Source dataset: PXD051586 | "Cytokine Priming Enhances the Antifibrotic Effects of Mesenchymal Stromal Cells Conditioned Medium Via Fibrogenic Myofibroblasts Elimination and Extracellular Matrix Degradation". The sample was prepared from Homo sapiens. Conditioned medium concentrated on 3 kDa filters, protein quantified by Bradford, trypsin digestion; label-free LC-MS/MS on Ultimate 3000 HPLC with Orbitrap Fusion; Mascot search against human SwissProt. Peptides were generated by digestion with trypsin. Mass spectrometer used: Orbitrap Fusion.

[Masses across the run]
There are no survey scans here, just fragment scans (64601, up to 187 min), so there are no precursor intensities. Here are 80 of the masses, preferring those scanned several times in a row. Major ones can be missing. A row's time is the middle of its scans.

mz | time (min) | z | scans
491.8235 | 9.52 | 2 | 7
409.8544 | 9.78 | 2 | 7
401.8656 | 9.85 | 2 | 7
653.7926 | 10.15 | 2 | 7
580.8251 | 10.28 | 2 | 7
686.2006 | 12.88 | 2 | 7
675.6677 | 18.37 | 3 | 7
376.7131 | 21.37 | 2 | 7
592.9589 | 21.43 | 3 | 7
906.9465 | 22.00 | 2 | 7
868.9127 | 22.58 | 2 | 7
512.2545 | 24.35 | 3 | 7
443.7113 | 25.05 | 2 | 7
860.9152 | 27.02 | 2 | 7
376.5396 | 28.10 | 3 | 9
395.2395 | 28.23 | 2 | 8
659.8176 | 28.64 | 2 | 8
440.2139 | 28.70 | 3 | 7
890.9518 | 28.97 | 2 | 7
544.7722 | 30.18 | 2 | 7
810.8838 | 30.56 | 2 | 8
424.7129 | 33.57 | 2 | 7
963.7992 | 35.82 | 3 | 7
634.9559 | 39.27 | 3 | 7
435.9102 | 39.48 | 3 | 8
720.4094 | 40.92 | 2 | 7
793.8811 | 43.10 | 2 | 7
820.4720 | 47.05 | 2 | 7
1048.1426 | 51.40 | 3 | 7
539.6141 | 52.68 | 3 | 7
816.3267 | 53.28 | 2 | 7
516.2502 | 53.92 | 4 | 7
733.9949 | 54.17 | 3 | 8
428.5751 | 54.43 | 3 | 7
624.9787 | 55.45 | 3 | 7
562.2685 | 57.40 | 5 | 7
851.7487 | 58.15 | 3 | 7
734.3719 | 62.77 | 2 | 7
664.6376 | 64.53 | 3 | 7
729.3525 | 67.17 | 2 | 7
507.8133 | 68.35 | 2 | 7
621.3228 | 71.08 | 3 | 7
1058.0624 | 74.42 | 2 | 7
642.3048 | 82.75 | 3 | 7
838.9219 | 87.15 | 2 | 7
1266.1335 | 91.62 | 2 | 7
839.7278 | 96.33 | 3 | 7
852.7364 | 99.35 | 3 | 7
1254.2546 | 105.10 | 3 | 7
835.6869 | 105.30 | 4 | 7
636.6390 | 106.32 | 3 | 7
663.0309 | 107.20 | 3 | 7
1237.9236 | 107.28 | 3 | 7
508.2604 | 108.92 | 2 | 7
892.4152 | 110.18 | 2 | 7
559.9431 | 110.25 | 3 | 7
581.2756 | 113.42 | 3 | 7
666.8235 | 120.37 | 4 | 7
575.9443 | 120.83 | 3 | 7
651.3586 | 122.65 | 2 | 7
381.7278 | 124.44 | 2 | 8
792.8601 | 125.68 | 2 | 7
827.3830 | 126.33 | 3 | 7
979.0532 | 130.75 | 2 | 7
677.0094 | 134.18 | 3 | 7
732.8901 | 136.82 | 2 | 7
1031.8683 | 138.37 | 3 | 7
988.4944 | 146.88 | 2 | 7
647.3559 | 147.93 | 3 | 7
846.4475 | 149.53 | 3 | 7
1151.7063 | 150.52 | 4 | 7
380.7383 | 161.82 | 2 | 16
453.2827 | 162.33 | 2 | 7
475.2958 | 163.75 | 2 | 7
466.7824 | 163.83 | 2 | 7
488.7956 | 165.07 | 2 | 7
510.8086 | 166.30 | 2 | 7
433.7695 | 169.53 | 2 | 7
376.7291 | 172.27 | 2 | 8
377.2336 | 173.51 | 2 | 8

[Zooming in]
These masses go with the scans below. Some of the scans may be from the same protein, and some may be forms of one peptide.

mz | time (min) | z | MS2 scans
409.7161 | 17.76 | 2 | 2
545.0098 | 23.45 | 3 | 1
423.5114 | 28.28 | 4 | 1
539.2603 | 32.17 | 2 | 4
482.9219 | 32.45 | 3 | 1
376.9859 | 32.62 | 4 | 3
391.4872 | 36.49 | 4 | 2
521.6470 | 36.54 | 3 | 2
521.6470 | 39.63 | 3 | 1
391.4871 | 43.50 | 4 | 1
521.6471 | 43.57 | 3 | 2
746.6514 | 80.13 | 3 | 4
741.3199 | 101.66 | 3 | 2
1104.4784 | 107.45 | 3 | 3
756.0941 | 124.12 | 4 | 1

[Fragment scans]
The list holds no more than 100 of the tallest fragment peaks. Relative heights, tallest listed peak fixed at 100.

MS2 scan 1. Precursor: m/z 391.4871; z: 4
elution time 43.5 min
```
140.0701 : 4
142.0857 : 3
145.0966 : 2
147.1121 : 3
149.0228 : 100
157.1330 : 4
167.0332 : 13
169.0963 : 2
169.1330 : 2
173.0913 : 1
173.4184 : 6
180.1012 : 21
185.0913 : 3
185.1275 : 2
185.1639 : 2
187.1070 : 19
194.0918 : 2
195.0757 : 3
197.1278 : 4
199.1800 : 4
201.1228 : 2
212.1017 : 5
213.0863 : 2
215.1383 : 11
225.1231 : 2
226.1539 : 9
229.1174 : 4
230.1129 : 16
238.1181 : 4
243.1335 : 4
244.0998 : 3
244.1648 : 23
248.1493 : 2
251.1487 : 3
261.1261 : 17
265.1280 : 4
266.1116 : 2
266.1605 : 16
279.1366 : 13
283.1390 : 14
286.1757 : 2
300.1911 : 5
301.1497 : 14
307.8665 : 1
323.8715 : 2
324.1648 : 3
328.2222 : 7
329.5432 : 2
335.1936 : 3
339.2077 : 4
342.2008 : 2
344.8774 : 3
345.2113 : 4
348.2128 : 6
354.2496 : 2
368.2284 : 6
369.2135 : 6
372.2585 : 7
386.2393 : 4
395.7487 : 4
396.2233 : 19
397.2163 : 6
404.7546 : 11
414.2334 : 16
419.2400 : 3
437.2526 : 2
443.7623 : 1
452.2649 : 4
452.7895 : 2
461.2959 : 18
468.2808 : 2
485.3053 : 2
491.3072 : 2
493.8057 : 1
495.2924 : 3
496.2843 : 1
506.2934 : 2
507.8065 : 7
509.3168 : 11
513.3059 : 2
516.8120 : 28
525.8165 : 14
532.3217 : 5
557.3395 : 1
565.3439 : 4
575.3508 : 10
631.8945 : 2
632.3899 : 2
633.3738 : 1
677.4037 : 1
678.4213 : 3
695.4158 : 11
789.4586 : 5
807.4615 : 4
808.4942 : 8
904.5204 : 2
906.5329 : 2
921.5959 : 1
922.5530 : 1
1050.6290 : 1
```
Hits:
1. QTALVELLK[Carboxymethyl]HKPK [moderate]
Interpreted peaks: 516.81 is y(8)-H2O²⁺, 244.16 is y(2), 396.22 is b(4)-H2O, 461.30 is y(7)²⁺, 414.23 is b(4), 230.11 is b(2), 301.15 is b(3), 283.14 is b(3)-H2O, 525.82 is y(8)²⁺, 695.42 is y(5), 404.75 is y(6)²⁺, 509.32 is y(4), 575.35 is y(9)²⁺, 226.15 is y(2)-H2O, 808.49 is y(6), 372.26 is y(3), 348.21 is y(5)²⁺, 212.10 is b(2)-H2O, 565.34 is internal-LK[Carboxymethyl]HK, 386.24 is a(4), 495.29 is b(5)-H2O, 147.11 is y(1), 491.31 is y(4)-H2O, 354.25 is y(3)-H2O, 342.20 is internal-LVE, 286.18 is internal-TAL, 437.25 is internal-LK[Carboxymethyl]H, 631.89 is y(10)²⁺, 213.09 is b(2)-NH3, 513.31 is b(5), 485.31 is a(5), 307.87 is y(7)³⁺, 1050.63 is y(8)

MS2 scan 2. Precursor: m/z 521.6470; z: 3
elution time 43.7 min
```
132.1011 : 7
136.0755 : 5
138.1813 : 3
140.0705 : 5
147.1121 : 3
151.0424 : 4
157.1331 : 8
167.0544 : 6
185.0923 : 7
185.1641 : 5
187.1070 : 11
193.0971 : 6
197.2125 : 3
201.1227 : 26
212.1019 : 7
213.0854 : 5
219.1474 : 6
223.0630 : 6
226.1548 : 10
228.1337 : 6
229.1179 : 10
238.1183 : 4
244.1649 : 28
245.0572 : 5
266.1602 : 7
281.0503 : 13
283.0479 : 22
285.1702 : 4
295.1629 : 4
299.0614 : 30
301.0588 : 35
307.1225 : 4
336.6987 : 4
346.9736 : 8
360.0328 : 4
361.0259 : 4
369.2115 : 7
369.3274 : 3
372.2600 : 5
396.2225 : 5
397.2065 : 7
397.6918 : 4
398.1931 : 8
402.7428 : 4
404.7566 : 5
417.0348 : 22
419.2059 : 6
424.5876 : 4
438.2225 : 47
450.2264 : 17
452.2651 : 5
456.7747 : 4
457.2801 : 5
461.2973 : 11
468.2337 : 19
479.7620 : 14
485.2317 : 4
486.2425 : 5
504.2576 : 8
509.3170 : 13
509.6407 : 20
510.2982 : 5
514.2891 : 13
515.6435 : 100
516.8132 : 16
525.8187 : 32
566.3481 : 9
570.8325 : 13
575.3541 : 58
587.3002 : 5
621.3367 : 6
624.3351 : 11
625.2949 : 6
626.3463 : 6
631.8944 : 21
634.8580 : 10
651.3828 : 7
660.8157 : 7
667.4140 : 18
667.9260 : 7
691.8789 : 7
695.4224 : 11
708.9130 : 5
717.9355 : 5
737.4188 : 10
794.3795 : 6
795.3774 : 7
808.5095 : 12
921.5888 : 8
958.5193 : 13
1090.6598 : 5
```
Hits:
1. QTALVELLK[Carboxymethyl]HKPK [moderate]
Interpreted peaks: 515.64 is precursor-H2O³⁺, 575.35 is y(9)²⁺, 525.82 is y(8)²⁺, 244.16 is y(2), 201.12 is internal-VE-CO, 631.89 is y(10)²⁺, 667.41 is y(11)²⁺, 516.81 is y(8)-H2O²⁺, 509.32 is y(4), 808.51 is y(6), 461.30 is y(7)²⁺, 624.34 is b(6)-H2O, 695.42 is y(5), 229.12 is internal-VE, 226.15 is y(2)-H2O, 737.42 is b(7)-H2O, 566.35 is y(9)-H2O²⁺, 921.59 is y(7), 212.10 is b(2)-H2O, 266.16 is internal-HK, 651.38 is b(11)-H2O²⁺, 397.21 is b(4)-NH3, 213.09 is b(2)-NH3, 372.26 is y(3), 404.76 is y(6)²⁺, 717.94 is y(12)²⁺, 708.91 is b(12)²⁺, 396.22 is b(4)-H2O, 147.11 is y(1)

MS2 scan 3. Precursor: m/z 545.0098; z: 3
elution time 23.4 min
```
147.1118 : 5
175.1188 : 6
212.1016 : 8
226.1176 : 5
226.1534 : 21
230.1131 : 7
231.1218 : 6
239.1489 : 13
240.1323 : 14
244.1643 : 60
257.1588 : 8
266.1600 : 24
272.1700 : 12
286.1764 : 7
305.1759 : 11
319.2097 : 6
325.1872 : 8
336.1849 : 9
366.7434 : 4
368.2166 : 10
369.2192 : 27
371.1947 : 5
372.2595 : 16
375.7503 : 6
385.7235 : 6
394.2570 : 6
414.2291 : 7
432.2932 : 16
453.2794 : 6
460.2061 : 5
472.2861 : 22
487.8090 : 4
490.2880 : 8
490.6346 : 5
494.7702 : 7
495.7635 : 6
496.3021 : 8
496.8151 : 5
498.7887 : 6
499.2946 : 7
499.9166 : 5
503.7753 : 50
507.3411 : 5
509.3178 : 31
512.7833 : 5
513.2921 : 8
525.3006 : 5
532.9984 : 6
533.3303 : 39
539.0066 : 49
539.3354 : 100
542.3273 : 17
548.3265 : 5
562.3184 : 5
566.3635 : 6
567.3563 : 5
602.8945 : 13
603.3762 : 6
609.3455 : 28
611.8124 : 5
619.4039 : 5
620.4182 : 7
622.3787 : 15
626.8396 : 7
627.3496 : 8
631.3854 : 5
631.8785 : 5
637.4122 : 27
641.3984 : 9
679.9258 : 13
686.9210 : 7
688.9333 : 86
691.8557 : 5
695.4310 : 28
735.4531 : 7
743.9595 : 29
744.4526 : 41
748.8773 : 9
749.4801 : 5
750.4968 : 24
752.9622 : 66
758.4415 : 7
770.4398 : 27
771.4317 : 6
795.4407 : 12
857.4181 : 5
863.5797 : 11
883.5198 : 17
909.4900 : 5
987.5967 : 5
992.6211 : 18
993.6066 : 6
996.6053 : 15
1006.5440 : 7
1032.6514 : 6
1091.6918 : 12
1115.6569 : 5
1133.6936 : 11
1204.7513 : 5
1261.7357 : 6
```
Hits:
1. KQTALVELLKHKPK [very high]
Interpreted peaks: 539.34 is precursor-NH3³⁺, 688.93 is y(12)²⁺, 752.96 is y(13)²⁺, 244.16 is y(2), 539.01 is precursor-H2O³⁺, 744.45 is y(13)-NH3²⁺, 509.32 is y(4), 743.96 is b(13)²⁺, 695.43 is b(12)²⁺, 770.44 is b(7), 637.41 is y(5), 266.16 is internal-KH, 750.50 is y(6), 226.15 is y(2)-H2O, 992.62 is y(8), 883.52 is b(8), 542.33 is b(5), 432.29 is y(7)²⁺, 372.26 is y(3), 996.61 is b(9), 622.38 is b(11)-H2O²⁺, 240.13 is b(2)-NH3, 602.89 is y(10)²⁺, 679.93 is y(12)-H2O²⁺, 239.15 is b(2)-H2O, 1091.69 is y(9), 863.58 is y(7), 641.40 is b(6), 490.29 is b(9)-NH3²⁺, 257.16 is b(2), 212.10 is internal-QT-H2O, 686.92 is b(12)-NH3²⁺, 230.11 is internal-QT, 286.18 is internal-TAL, 319.21 is y(5)²⁺, 394.26 is internal-KHK, 375.75 is y(6)²⁺, 385.72 is b(7)²⁺, 525.30 is b(5)-NH3, 631.39 is b(11)²⁺, 147.11 is y(1), 496.82 is y(8)²⁺, 507.34 is internal-LKHK, 487.81 is y(8)-H2O²⁺

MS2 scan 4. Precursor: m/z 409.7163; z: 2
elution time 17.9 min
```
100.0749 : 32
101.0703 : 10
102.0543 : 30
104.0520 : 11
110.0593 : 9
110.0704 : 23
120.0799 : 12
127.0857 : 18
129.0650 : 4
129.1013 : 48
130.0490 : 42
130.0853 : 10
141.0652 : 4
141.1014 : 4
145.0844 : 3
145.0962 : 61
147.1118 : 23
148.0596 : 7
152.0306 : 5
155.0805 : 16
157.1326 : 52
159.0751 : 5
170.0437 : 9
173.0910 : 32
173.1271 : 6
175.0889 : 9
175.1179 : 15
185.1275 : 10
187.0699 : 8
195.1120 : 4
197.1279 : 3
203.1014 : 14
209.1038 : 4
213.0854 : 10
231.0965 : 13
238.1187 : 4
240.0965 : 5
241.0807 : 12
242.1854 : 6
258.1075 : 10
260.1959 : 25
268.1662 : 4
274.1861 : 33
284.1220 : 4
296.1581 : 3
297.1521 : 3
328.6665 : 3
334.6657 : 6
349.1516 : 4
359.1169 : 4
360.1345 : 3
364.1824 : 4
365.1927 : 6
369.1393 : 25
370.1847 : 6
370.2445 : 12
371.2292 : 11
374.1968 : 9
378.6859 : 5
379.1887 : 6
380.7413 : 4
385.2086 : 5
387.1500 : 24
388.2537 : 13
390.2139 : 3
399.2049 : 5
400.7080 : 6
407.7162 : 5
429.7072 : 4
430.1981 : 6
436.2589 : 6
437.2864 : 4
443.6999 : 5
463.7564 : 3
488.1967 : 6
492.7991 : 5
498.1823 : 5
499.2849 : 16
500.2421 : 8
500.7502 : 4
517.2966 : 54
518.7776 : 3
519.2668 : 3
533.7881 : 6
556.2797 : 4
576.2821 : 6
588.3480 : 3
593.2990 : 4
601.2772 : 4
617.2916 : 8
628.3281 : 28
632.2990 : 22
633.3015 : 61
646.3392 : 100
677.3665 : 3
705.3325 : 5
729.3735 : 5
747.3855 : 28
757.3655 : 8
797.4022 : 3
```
Hits:
1. ATEEQLK [high]
Interpreted peaks: 646.34 is y(5), 145.10 is a(2), 517.30 is y(4), 129.10 is y(1)-H2O, 173.09 is b(2), 102.05 is E immonium, 628.33 is y(5)-H2O, 747.39 is y(6), 260.20 is y(2), 369.14 is internal-EEQ-H2O, 387.15 is internal-EEQ, 147.11 is y(1), 499.28 is y(4)-H2O, 155.08 is b(2)-H2O, 388.25 is y(3), 370.24 is y(3)-H2O, 371.23 is y(3)-NH3, 101.07 is Q immonium, 130.09 is y(1)-NH3, 374.20 is y(6)²⁺, 400.71 is precursor-H2O²⁺, 242.19 is y(2)-H2O, 365.19 is y(6)-H2O²⁺, 488.20 is internal-TEEQ, 729.37 is y(6)-H2O, 284.12 is b(3)-H2O

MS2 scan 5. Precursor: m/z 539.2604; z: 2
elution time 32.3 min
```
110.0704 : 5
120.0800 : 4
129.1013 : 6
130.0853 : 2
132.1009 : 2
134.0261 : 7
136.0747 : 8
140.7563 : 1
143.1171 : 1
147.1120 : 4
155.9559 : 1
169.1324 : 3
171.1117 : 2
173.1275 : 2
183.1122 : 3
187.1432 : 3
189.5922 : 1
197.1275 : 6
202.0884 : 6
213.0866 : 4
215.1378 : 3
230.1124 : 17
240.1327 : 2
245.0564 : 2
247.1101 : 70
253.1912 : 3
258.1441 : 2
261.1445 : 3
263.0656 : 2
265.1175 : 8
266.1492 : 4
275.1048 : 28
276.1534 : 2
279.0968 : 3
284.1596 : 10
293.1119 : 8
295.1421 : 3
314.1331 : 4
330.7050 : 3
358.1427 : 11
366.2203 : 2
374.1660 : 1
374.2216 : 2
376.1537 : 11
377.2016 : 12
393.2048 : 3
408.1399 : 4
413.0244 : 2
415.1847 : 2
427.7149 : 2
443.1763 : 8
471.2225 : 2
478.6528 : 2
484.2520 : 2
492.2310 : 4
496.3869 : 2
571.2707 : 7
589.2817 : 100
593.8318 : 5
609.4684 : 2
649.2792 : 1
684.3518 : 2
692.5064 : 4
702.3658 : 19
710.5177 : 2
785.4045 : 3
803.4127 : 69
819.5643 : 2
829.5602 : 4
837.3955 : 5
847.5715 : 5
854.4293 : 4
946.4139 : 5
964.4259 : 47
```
Hits:
1. IC[Carboxymethyl]TLPDTEK [very high]
Interpreted peaks: 589.28 is y(5), 247.11 is a(2), 803.41 is y(7), 964.43 is y(8), 275.10 is b(2), 702.37 is y(6), 377.20 is y(3), 376.15 is b(3), 358.14 is b(3)-H2O, 443.18 is internal-PDTE, 571.27 is y(5)-H2O, 129.10 is y(1)-H2O, 197.13 is internal-TL-H2O, 946.41 is y(8)-H2O, 314.13 is internal-PDT, 147.11 is y(1), 492.23 is y(4), 213.09 is internal-PD, 785.40 is y(7)-H2O, 393.20 is y(7)-H2O²⁺, 187.14 is internal-TL-CO, 295.14 is y(5)²⁺, 215.14 is internal-TL, 471.22 is b(4)-H2O, 684.35 is y(6)-H2O, 276.15 is y(2), 130.09 is y(1)-NH3, 258.14 is y(2)-H2O

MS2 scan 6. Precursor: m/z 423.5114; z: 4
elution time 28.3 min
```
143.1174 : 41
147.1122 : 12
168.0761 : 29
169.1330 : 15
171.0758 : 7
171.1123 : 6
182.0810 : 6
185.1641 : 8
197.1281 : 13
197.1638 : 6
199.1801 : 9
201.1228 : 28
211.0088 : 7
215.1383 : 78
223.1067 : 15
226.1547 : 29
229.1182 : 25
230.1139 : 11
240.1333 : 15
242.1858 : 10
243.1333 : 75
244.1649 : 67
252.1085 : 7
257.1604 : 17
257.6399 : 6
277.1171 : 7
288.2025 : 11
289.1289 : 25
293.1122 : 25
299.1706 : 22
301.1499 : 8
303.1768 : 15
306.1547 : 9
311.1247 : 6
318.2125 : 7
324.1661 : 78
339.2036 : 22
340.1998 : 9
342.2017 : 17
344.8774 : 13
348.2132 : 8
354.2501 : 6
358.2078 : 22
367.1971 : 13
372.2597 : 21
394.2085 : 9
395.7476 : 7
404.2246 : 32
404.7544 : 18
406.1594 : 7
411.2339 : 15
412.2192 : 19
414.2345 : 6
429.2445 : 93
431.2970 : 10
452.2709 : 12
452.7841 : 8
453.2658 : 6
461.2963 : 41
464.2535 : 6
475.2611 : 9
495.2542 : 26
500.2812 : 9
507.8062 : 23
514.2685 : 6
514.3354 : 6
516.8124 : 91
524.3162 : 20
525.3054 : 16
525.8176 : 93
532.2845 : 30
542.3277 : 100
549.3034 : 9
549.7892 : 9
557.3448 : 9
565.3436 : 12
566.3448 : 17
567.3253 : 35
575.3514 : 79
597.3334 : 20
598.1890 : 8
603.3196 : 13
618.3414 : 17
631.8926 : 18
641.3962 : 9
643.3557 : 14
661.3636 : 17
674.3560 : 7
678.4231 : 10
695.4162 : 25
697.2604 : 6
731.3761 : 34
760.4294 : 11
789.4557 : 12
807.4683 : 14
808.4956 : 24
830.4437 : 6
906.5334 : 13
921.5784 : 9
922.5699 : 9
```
Hits:
1. KQTALVELLKHK[Carboxymethyl]PK [low]
Interpreted peaks: 542.33 is b(5), 429.24 is b(4), 525.82 is y(8)²⁺, 516.81 is y(8)-H2O²⁺, 575.35 is y(9)²⁺, 324.17 is internal-HK[Carboxymethyl], 215.14 is internal-EL-CO, 243.13 is internal-EL, 244.16 is y(2), 461.30 is y(7)²⁺, 567.33 is y(4), 226.15 is y(2)-H2O, 201.12 is internal-VE-CO, 229.12 is internal-VE, 695.42 is y(5), 808.50 is y(6), 358.21 is b(3), 524.32 is b(5)-H2O, 412.22 is b(4)-NH3, 404.75 is y(6)²⁺, 631.89 is y(10)²⁺, 566.34 is y(9)-H2O²⁺, 257.16 is b(2), 342.20 is internal-LVE, 525.31 is b(5)-NH3, 411.23 is b(4)-H2O, 240.13 is b(2)-NH3, 565.34 is internal-LKHK[Carboxymethyl], 147.11 is y(1), 230.11 is internal-QT, 242.19 is internal-LK, 921.58 is y(7), 641.40 is b(6), 340.20 is b(3)-H2O, 301.15 is internal-QTA, 452.78 is y(7)-NH3²⁺, 348.21 is y(5)²⁺, 514.34 is a(5), 414.23 is internal-QTAL

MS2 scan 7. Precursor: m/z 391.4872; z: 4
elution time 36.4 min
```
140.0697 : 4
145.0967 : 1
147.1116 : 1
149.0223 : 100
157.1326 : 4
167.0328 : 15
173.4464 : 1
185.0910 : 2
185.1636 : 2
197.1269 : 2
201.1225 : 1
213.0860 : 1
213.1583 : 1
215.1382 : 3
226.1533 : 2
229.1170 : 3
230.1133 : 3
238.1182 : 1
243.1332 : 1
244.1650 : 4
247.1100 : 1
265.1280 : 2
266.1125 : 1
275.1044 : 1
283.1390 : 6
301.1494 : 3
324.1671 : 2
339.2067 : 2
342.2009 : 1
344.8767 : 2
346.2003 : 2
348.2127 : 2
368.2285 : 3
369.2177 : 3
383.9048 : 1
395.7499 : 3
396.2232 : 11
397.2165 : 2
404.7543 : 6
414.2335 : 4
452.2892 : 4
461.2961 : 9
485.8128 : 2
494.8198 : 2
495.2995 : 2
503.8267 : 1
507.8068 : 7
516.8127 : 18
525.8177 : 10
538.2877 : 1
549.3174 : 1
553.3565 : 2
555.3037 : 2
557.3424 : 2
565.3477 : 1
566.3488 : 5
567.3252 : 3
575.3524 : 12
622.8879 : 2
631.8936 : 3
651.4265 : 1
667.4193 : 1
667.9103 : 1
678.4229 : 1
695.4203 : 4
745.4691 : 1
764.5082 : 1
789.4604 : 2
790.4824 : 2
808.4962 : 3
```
Compared with scan 3, this peptide measures about 70.09 Da lighter. Recurring here: scan 3's y(1) and y(2). Moved by the same mass: that scan's y(5) to 567.33 (y(4) here).
Hits:
1. QTALVELLKHK[Carboxymethyl]PK [moderate]
Interpreted peaks: 516.81 is y(8)-H2O²⁺, 575.35 is y(9)²⁺, 396.22 is b(4)-H2O, 525.82 is y(8)²⁺, 461.30 is y(7)²⁺, 283.14 is b(3)-H2O, 404.75 is y(6)²⁺, 566.35 is y(9)-H2O²⁺, 414.23 is b(4), 695.42 is y(5), 244.17 is y(2), 631.89 is y(10)²⁺, 301.15 is b(3), 230.11 is b(2), 808.50 is y(6), 567.33 is y(4), 622.89 is y(10)-H2O²⁺, 226.15 is y(2)-H2O, 348.21 is y(5)²⁺, 342.20 is internal-LVE, 147.11 is y(1), 213.09 is b(2)-NH3, 383.90 is y(9)³⁺, 565.35 is internal-LKHK[Carboxymethyl]

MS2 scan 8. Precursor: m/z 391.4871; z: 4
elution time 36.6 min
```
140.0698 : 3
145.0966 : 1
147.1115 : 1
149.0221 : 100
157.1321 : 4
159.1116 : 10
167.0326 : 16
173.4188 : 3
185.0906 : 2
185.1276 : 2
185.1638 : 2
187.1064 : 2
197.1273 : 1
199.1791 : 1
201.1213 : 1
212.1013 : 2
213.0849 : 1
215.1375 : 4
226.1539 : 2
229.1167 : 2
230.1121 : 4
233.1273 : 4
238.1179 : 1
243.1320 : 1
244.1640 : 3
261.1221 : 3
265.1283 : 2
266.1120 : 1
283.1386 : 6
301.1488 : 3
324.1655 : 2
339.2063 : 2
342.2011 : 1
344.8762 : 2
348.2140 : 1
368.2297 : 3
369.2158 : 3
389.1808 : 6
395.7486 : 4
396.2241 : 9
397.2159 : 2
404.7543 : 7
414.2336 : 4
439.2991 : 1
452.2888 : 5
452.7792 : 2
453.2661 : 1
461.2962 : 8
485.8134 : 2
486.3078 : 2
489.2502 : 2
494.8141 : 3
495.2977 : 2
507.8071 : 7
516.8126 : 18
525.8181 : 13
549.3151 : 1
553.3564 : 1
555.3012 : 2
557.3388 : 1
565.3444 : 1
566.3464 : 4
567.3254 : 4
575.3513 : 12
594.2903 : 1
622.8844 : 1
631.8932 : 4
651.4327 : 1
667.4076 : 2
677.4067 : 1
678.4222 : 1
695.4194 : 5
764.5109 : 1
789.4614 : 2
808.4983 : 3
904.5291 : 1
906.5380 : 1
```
Compared with scan 3, the neutral mass is about 70.09 Da lighter. Recurring here: that scan's y(1) and y(2). Moved by the same mass: scan 3's y(5) to 567.33 (y(4) here).
Hits:
1. QTALVELLKHK[Carboxymethyl]PK [moderate]
Interpreted peaks: 516.81 is y(8)-H2O²⁺, 525.82 is y(8)²⁺, 575.35 is y(9)²⁺, 396.22 is b(4)-H2O, 461.30 is y(7)²⁺, 404.75 is y(6)²⁺, 283.14 is b(3)-H2O, 695.42 is y(5), 414.23 is b(4), 631.89 is y(10)²⁺, 566.35 is y(9)-H2O²⁺, 230.11 is b(2), 567.33 is y(4), 244.16 is y(2), 808.50 is y(6), 301.15 is b(3), 452.78 is y(7)-NH3²⁺, 667.41 is y(11)²⁺, 226.15 is y(2)-H2O, 495.30 is b(5)-H2O, 212.10 is b(2)-H2O, 565.34 is internal-LKHK[Carboxymethyl], 342.20 is internal-LVE, 147.11 is y(1), 348.21 is y(5)²⁺, 622.88 is y(10)-H2O²⁺, 549.32 is y(4)-H2O, 213.08 is b(2)-NH3

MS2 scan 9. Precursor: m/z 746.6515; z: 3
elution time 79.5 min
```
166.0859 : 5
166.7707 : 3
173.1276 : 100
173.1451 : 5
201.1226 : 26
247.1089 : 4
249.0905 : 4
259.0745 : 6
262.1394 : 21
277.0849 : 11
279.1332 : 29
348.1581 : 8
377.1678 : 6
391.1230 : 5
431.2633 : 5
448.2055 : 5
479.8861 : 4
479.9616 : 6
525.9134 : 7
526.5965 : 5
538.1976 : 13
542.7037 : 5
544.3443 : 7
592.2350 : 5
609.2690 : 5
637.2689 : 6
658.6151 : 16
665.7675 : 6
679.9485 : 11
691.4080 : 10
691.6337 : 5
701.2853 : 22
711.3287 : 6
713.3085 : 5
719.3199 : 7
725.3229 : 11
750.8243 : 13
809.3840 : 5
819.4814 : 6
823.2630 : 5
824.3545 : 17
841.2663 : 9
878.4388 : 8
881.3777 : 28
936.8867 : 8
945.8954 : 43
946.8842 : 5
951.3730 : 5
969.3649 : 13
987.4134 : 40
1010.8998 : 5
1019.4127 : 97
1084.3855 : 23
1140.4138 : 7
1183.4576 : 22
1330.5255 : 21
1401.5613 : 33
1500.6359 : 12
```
Hits:
1. TVM[Oxidation]ENFVAFVDKC[Carboxymethyl]C[Carboxymethyl]AADDK [very high]
Interpreted peaks: 173.13 is a(2), 1019.41 is y(17)²⁺, 945.90 is y(16)²⁺, 987.41 is y(17)-CH4SO²⁺, 1401.56 is y(12), 881.38 is y(15)²⁺, 201.12 is b(2), 1084.39 is y(9), 1183.46 is y(10), 701.29 is y(12)²⁺, 262.14 is y(2), 1330.53 is y(11), 824.35 is y(14)²⁺, 538.20 is internal-M[Oxidation]ENF, 750.82 is y(13)²⁺, 969.36 is y(8), 1500.64 is y(13), 725.32 is precursor-CH4SO³⁺, 277.08 is internal-M[Oxidation]E, 679.95 is y(17)³⁺, 841.27 is y(7), 348.16 is b(3), 936.89 is y(16)-H2O²⁺, 377.17 is y(3), 259.07 is internal-M[Oxidation]E-H2O, 665.77 is y(11)²⁺, 542.70 is y(9)²⁺, 592.24 is y(10)²⁺, 448.21 is y(4), 823.26 is y(7)-H2O, 1010.90 is y(17)-NH3²⁺, 249.09 is internal-M[Oxidation]E-CO, 247.11 is internal-VM[Oxidation]

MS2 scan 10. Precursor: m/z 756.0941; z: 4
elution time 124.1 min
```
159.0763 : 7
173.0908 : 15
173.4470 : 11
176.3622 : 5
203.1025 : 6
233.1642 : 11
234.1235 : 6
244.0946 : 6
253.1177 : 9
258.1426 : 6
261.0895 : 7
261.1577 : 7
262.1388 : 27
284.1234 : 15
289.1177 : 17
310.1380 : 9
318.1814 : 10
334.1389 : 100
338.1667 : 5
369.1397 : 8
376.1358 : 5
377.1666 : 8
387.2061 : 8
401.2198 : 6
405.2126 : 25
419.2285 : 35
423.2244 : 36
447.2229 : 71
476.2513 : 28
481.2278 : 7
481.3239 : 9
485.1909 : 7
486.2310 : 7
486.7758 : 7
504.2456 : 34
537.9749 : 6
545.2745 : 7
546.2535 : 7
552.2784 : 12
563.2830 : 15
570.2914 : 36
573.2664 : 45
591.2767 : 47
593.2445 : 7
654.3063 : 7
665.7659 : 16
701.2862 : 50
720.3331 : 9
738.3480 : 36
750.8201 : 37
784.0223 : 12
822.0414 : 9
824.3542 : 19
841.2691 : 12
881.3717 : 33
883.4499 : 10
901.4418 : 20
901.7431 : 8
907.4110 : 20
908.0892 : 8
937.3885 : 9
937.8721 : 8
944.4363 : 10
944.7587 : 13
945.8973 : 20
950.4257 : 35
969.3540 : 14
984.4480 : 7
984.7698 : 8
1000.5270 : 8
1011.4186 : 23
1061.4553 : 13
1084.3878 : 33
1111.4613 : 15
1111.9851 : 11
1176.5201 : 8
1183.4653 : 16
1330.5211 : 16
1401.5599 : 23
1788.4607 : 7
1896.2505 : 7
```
Compared with scan 9, this peptide measures about 783.41 Da heavier. Shared peaks include that scan's y(11), y(11)²⁺, y(12), y(12)²⁺, y(13)²⁺, y(14)²⁺, y(15)²⁺ and y(16)²⁺.
Hits:
1. ATEEQLKTVMENFVAFVDKC[Carboxymethyl]C[Carboxymethyl]AADDK [very high]
Interpreted peaks: 701.29 is y(12)²⁺, 750.82 is y(13)²⁺, 950.43 is y(24)³⁺, 1084.39 is y(9), 881.37 is y(15)²⁺, 262.14 is y(2), 1011.42 is y(17)²⁺, 1401.56 is y(12), 945.90 is y(16)²⁺, 907.41 is y(23)³⁺, 824.35 is y(14)²⁺, 1330.52 is y(11), 665.77 is y(11)²⁺, 1183.47 is y(10), 173.09 is b(2), 1111.46 is y(19)²⁺, 284.12 is b(3)-H2O, 969.35 is y(8), 841.27 is y(7), 784.02 is y(20)³⁺, 318.18 is internal-FVA, 883.45 is b(8)-H2O, 937.39 is y(16)-NH3²⁺, 377.17 is y(3), 1000.53 is b(9), 654.31 is b(6)-H2O, 485.19 is y(8)²⁺

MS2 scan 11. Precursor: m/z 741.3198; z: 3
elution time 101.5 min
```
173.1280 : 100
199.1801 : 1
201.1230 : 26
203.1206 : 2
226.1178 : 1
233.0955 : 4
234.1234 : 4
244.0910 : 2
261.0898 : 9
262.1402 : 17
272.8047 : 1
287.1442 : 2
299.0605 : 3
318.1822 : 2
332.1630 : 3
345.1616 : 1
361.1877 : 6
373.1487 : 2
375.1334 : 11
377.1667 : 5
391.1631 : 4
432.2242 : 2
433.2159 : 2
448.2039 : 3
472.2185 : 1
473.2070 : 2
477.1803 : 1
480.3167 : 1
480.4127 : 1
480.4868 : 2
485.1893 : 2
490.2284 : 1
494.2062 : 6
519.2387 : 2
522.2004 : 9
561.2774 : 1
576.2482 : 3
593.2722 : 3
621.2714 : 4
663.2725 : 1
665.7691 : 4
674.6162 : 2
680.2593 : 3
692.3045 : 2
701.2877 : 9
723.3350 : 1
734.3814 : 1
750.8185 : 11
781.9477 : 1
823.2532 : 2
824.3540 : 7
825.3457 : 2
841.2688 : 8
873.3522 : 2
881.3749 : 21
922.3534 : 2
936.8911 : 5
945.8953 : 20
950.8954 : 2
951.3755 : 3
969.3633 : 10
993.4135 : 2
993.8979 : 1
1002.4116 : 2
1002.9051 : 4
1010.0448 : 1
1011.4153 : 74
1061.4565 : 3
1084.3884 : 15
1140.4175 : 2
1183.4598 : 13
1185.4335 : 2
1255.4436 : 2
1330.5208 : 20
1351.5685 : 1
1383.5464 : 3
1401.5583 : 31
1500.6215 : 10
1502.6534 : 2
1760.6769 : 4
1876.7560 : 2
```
Against scan 9, the neutral mass is about 16.00 Da lighter. The peaks in common include scan 9's y(11)²⁺, y(12), y(12)²⁺, y(13), y(13)²⁺, y(14)²⁺, y(15)²⁺ and y(16)²⁺. Moved by the same mass, divided by the ion's charge: that scan's b(3) to 332.16, y(17)²⁺ to 1011.42, y(17)³⁺ to 674.62.
Hits:
1. TVMENFVAFVDKC[Carboxymethyl]C[Carboxymethyl]AADDK [very high]
Interpreted peaks: 173.13 is a(2), 1011.42 is y(17)²⁺, 1401.56 is y(12), 201.12 is b(2), 881.37 is y(15)²⁺, 945.90 is y(16)²⁺, 1330.52 is y(11), 262.14 is y(2), 1084.39 is y(9), 1183.46 is y(10), 750.82 is y(13)²⁺, 375.13 is internal-MEN, 1500.62 is y(13), 969.36 is y(8), 701.29 is y(12)²⁺, 261.09 is internal-ME, 522.20 is internal-MENF, 841.27 is y(7), 824.35 is y(14)²⁺, 361.19 is internal-NFV, 936.89 is y(16)-H2O²⁺, 377.17 is y(3), 391.16 is internal-ENF, 665.77 is y(11)²⁺, 233.10 is internal-ME-CO, 1002.91 is y(17)-NH3²⁺, 680.26 is y(6), 448.20 is y(4), 332.16 is b(3), 1383.55 is y(12)-H2O, 823.25 is y(7)-H2O, 1002.41 is y(17)-H2O²⁺, 244.09 is internal-EN, 318.18 is internal-FVA, 674.62 is y(17)³⁺, 373.15 is internal-ENF-H2O, 432.22 is internal-NFVA, 519.24 is y(5), 485.19 is y(8)²⁺, 490.23 is internal-ENFV

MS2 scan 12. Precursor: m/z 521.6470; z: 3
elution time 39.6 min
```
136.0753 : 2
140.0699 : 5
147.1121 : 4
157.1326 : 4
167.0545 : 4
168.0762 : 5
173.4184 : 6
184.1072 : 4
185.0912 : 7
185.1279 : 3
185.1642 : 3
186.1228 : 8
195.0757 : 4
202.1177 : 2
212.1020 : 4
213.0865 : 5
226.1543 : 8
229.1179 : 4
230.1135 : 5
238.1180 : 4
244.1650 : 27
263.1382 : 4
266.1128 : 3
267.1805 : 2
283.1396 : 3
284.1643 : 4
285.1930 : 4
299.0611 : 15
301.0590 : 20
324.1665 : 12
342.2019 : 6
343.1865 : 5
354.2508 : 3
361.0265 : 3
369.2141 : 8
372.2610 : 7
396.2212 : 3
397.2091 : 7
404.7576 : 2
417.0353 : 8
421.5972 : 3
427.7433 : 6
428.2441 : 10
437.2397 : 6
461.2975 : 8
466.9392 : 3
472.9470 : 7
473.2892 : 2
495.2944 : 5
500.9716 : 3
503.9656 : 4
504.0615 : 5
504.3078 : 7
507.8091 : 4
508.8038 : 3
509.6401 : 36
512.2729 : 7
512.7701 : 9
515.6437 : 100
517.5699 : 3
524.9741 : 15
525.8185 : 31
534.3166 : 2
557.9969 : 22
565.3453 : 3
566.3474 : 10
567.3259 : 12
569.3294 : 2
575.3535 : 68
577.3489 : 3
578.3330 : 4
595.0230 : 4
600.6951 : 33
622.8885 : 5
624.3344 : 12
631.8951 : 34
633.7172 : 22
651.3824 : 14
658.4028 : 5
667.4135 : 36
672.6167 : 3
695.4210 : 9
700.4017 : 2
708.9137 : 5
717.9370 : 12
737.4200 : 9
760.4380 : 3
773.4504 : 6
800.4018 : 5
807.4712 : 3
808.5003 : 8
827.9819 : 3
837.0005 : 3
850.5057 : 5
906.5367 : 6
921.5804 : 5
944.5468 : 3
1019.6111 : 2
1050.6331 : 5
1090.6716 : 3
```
Hits:
1. QTALVELLKHK[Carboxymethyl]PK [very low]
2. QTALVELLK[Carboxymethyl]HKPK [very low]
Interpreted peaks for the leading candidate: 515.64 is precursor-H2O³⁺, 575.35 is y(9)²⁺, 667.41 is y(11)²⁺, 631.90 is y(10)²⁺, 525.82 is y(8)²⁺, 244.17 is y(2), 651.38 is b(11)-H2O²⁺, 324.17 is internal-HK[Carboxymethyl], 624.33 is b(6)-H2O, 567.33 is y(4), 717.94 is y(12)²⁺, 566.35 is y(9)-H2O²⁺, 737.42 is b(7)-H2O, 695.42 is y(5), 226.15 is y(2)-H2O, 461.30 is y(7)²⁺, 808.50 is y(6), 397.21 is b(4)-NH3, 342.20 is internal-LVE, 495.29 is b(5)-H2O, 213.09 is b(2)-NH3, 622.89 is y(10)-H2O²⁺, 708.91 is b(12)²⁺, 921.58 is y(7), 658.40 is y(11)-H2O²⁺, 230.11 is b(2), 850.51 is b(8)-H2O, 1050.63 is y(8), 157.13 is internal-AL-CO, 229.12 is internal-VE, 212.10 is b(2)-H2O, 284.16 is y(4)²⁺, 147.11 is y(1), 283.14 is b(3)-H2O, 421.60 is y(10)³⁺, 185.13 is internal-AL, 396.22 is b(4)-H2O, 565.35 is internal-LKHK[Carboxymethyl], 404.76 is y(6)²⁺, 202.12 is a(2), 700.40 is b(12)-NH3²⁺

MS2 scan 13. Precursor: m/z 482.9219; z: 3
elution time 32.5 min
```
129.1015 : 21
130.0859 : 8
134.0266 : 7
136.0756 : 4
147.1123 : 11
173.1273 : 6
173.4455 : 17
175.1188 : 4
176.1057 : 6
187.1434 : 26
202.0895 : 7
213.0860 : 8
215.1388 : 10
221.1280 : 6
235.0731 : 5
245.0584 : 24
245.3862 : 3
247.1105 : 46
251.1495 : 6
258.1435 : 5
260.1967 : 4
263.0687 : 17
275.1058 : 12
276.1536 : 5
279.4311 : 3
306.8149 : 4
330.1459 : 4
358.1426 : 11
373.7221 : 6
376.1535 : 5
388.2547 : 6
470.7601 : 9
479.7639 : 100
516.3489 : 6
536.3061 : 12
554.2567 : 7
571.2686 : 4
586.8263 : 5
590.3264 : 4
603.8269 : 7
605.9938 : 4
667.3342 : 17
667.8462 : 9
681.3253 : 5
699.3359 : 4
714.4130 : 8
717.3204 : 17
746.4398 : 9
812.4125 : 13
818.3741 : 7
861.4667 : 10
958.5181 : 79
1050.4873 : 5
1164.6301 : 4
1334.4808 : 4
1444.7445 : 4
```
Relative to scan 5, the neutral mass is about 369.24 Da heavier. Shared peaks include scan 5's b(2), b(3) and y(1). Shifted by that mass, divided by the ion's charge: scan 5's y(3) to 746.44 (y(6) here), y(4) to 861.47 (y(7) here), y(5) to 958.52 (y(8) here), y(5)²⁺ to 479.76 (y(8)²⁺ here).
Hits:
1. IC[Carboxymethyl]TLPDTEKQIK [very high]
Interpreted peaks: 479.76 is y(8)²⁺, 958.52 is y(8), 247.11 is a(2), 187.14 is internal-TL-CO, 245.06 is internal-C[Carboxymethyl]T-H2O, 129.10 is y(1)-H2O, 263.07 is internal-C[Carboxymethyl]T, 667.33 is y(11)²⁺, 275.11 is b(2), 536.31 is y(9)²⁺, 358.14 is b(3)-H2O, 147.11 is y(1), 861.47 is y(7), 215.14 is internal-TL, 746.44 is y(6), 470.76 is y(8)-H2O²⁺, 213.09 is internal-PD, 130.09 is y(1)-NH3, 373.72 is y(6)²⁺, 516.35 is y(4), 388.25 is y(3), 235.07 is internal-C[Carboxymethyl]T-CO, 258.14 is internal-EK, 376.15 is b(3), 586.83 is y(10)²⁺, 571.27 is internal-PDTEK, 260.20 is y(2)

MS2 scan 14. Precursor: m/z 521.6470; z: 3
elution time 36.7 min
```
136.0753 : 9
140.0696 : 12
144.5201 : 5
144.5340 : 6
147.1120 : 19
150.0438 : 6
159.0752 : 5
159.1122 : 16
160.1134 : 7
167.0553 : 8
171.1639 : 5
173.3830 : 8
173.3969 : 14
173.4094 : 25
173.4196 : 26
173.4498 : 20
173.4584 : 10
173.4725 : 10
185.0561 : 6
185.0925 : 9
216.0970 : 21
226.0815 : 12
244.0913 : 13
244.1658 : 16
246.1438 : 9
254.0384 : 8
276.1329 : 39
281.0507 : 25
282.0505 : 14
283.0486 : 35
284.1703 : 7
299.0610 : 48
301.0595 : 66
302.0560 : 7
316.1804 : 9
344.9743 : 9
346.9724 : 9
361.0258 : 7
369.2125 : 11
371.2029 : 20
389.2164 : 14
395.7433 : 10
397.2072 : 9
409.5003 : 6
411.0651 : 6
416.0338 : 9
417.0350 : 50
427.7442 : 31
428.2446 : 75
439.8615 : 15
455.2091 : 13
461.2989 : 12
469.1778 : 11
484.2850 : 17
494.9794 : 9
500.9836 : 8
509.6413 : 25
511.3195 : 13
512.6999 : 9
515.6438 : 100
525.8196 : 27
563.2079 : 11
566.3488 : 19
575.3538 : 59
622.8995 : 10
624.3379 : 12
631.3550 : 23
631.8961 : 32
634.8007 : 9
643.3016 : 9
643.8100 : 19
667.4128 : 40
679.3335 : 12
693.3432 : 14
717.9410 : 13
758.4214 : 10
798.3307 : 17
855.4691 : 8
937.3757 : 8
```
Hits:
1. QTALVELLKHK[Carboxymethyl]PK [low]
2. QTALVELLK[Carboxymethyl]HKPK [very low]
Interpreted peaks for the leading candidate: 515.64 is precursor-H2O³⁺, 575.35 is y(9)²⁺, 667.41 is y(11)²⁺, 631.90 is y(10)²⁺, 525.82 is y(8)²⁺, 147.11 is y(1), 566.35 is y(9)-H2O²⁺, 244.17 is y(2), 717.94 is y(12)²⁺, 624.34 is b(6)-H2O, 461.30 is y(7)²⁺, 397.21 is b(4)-NH3, 284.17 is y(4)²⁺

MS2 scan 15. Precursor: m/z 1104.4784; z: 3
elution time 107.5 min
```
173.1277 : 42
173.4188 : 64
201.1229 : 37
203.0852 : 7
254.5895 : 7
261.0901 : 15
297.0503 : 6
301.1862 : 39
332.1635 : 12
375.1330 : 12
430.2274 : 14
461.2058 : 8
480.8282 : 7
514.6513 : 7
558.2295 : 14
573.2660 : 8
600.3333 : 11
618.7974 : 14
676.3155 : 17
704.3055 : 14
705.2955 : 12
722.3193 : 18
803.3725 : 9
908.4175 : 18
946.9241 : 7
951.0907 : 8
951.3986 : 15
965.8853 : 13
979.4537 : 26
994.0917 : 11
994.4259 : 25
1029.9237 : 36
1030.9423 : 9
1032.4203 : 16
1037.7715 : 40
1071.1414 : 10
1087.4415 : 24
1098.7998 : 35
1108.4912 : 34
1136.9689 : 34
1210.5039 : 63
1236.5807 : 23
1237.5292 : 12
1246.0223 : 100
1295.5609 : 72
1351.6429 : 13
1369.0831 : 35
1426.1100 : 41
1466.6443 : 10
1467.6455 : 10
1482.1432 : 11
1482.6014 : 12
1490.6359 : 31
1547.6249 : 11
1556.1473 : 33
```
Relative to scan 11, this peptide measures about 1089.48 Da heavier. Shared peaks include scan 11's b(2) and b(3). Shifted by that mass, divided by the ion's charge: that scan's y(3) to 1466.64 (y(13) here), y(8)²⁺ to 1029.92 (y(18)²⁺ here), y(11)²⁺ to 1210.50 (y(21)²⁺ here), y(12)²⁺ to 1246.02 (y(22)²⁺ here), y(13)²⁺ to 1295.56 (y(23)²⁺ here).
Hits:
1. TVMENFVAFVDKC[Carboxymethyl]C[Carboxymethyl]AADDKEAC[Carboxymethyl]FAVEGPK [very high]
Interpreted peaks: 1246.02 is y(22)²⁺, 1295.56 is y(23)²⁺, 1210.50 is y(21)²⁺, 173.13 is a(2), 1426.11 is y(25)²⁺, 1037.77 is y(27)³⁺, 301.19 is y(3), 201.12 is b(2), 1029.92 is y(18)²⁺, 1098.80 is precursor-NH3³⁺, 1369.08 is y(24)²⁺, 1108.49 is y(10), 1136.97 is y(20)²⁺, 1556.15 is y(27)²⁺, 1490.64 is y(26)²⁺, 979.45 is y(9), 994.43 is y(26)³⁺ 13C, 1087.44 is y(19)²⁺, 1236.58 is y(11), 722.32 is b(6), 908.42 is y(8), 676.32 is y(12)²⁺, 261.09 is internal-ME, 618.80 is y(11)²⁺, 430.23 is y(4), 558.23 is b(5)-NH3, 704.31 is b(6)-H2O, 965.89 is y(17)²⁺, 332.16 is b(3), 705.30 is b(6)-NH3, 375.13 is internal-MEN, 994.09 is y(26)³⁺, 600.33 is y(6), 1547.62 is y(27)-NH3²⁺, 1467.65 is y(13) 13C, 1466.64 is y(13), 803.37 is b(7)-H2O, 461.21 is b(4)

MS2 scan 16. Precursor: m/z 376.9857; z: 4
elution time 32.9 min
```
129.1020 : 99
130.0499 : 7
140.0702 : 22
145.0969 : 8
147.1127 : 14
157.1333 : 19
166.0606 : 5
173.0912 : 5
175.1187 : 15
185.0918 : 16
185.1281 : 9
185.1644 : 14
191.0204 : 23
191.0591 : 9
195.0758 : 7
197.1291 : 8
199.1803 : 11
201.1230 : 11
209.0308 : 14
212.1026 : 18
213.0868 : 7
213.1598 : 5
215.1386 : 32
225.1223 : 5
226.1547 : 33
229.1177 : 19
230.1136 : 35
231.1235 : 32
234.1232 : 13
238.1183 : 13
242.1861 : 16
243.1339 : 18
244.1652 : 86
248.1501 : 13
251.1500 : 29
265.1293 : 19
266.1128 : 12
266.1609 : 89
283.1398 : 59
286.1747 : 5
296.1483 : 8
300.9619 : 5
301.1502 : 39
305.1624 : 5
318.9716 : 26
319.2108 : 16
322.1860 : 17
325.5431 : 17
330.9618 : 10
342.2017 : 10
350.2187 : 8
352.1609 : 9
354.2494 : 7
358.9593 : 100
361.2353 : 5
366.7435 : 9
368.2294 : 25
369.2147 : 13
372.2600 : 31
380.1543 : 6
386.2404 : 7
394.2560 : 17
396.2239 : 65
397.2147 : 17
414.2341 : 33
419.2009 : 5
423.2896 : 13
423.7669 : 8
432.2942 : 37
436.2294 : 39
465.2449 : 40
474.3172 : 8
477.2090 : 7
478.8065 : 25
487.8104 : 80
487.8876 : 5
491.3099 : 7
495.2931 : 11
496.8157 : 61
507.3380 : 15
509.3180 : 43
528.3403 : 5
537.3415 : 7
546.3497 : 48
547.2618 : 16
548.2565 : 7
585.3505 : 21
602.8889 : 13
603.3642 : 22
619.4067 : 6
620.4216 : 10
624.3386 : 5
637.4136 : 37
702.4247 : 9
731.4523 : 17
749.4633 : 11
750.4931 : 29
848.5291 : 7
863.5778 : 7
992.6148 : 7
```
Compared with scan 3, the neutral mass is about 128.09 Da lighter. Shared peaks include scan 3's y(5), y(5)²⁺, y(6), y(7), y(7)²⁺, y(8), y(8)²⁺ and y(10)²⁺. Shifted by that mass: that scan's b(5) to 414.23 (b(4) here).
Hits:
1. QTALVELLKHKPK [very high]
Interpreted peaks: 129.10 is y(1)-H2O, 244.17 is y(2), 487.81 is y(8)-H2O²⁺, 396.22 is b(4)-H2O, 496.82 is y(8)²⁺, 283.14 is b(3)-H2O, 546.35 is y(9)²⁺, 509.32 is y(4), 301.15 is b(3), 637.41 is y(5), 432.29 is y(7)²⁺, 230.11 is b(2), 414.23 is b(4), 226.15 is y(2)-H2O, 372.26 is y(3), 750.49 is y(6), 212.10 is b(2)-H2O, 394.26 is internal-KHK, 319.21 is y(5)²⁺, 507.34 is internal-LKHK, 147.11 is y(1), 602.89 is y(10)²⁺, 495.29 is b(5)-H2O, 342.20 is internal-LVE, 537.34 is y(9)-H2O²⁺, 863.58 is y(7), 992.61 is y(8), 491.31 is y(4)-H2O, 386.24 is a(4), 213.09 is b(2)-NH3, 354.25 is y(3)-H2O, 624.34 is b(6)-H2O, 286.17 is internal-TAL

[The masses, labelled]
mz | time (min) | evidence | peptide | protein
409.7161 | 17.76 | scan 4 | ATEEQLK | ALB of Bos taurus (or a close relative), a contaminant
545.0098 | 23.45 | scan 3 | KQTALVELLKHKPK | ALB of Bos taurus, a contaminant
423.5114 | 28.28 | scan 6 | KQTALVELLKHK[Carboxymethyl]PK (only a guess) | ALB of Bos taurus, a contaminant, if the peptide is right
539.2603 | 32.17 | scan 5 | IC[Carboxymethyl]TLPDTEK | ALB of Bos taurus, a contaminant
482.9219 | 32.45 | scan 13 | IC[Carboxymethyl]TLPDTEKQIK | ALB of Bos taurus, a contaminant
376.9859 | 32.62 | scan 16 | QTALVELLKHKPK | ALB of Bos taurus, a contaminant
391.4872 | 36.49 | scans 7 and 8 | QTALVELLKHK[Carboxymethyl]PK (uncertain) | ALB of Bos taurus, a contaminant, if the peptide is right
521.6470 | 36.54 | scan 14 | QTALVELLKHK[Carboxymethyl]PK (only a guess) | ALB of Bos taurus, a contaminant, if the peptide is right
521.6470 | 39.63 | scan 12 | QTALVELLKHK[Carboxymethyl]PK (only a guess) | ALB of Bos taurus, a contaminant, if the peptide is right
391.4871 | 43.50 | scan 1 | QTALVELLK[Carboxymethyl]HKPK (uncertain) | ALB of Bos taurus, a contaminant, if the peptide is right
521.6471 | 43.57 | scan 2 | QTALVELLK[Carboxymethyl]HKPK (uncertain) | ALB of Bos taurus, a contaminant, if the peptide is right
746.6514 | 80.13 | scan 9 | TVM[Oxidation]ENFVAFVDKC[Carboxymethyl]C[Carboxymethyl]AADDK | ALB of Bos taurus, a contaminant
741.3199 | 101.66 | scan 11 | TVMENFVAFVDKC[Carboxymethyl]C[Carboxymethyl]AADDK | ALB of Bos taurus, a contaminant
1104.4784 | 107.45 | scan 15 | TVMENFVAFVDKC[Carboxymethyl]C[Carboxymethyl]AADDKEAC[Carboxymethyl]FAVEGPK | ALB of Bos taurus, a contaminant
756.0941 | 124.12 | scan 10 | ATEEQLKTVMENFVAFVDKC[Carboxymethyl]C[Carboxymethyl]AADDK | ALB of Bos taurus, a contaminant

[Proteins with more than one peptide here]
- Scans 3, 4, 5, 9, 10, 11, 13, 15 and 16: 8 peptides of Albumin (ALB, P02769, Bos taurus), a common contaminant. These scans cover residues 536-597 of its 607 residues. 1 of the peptides could also come from a close relative. Scans 1, 2, 6, 7, 8, 12 and 14 may belong here too.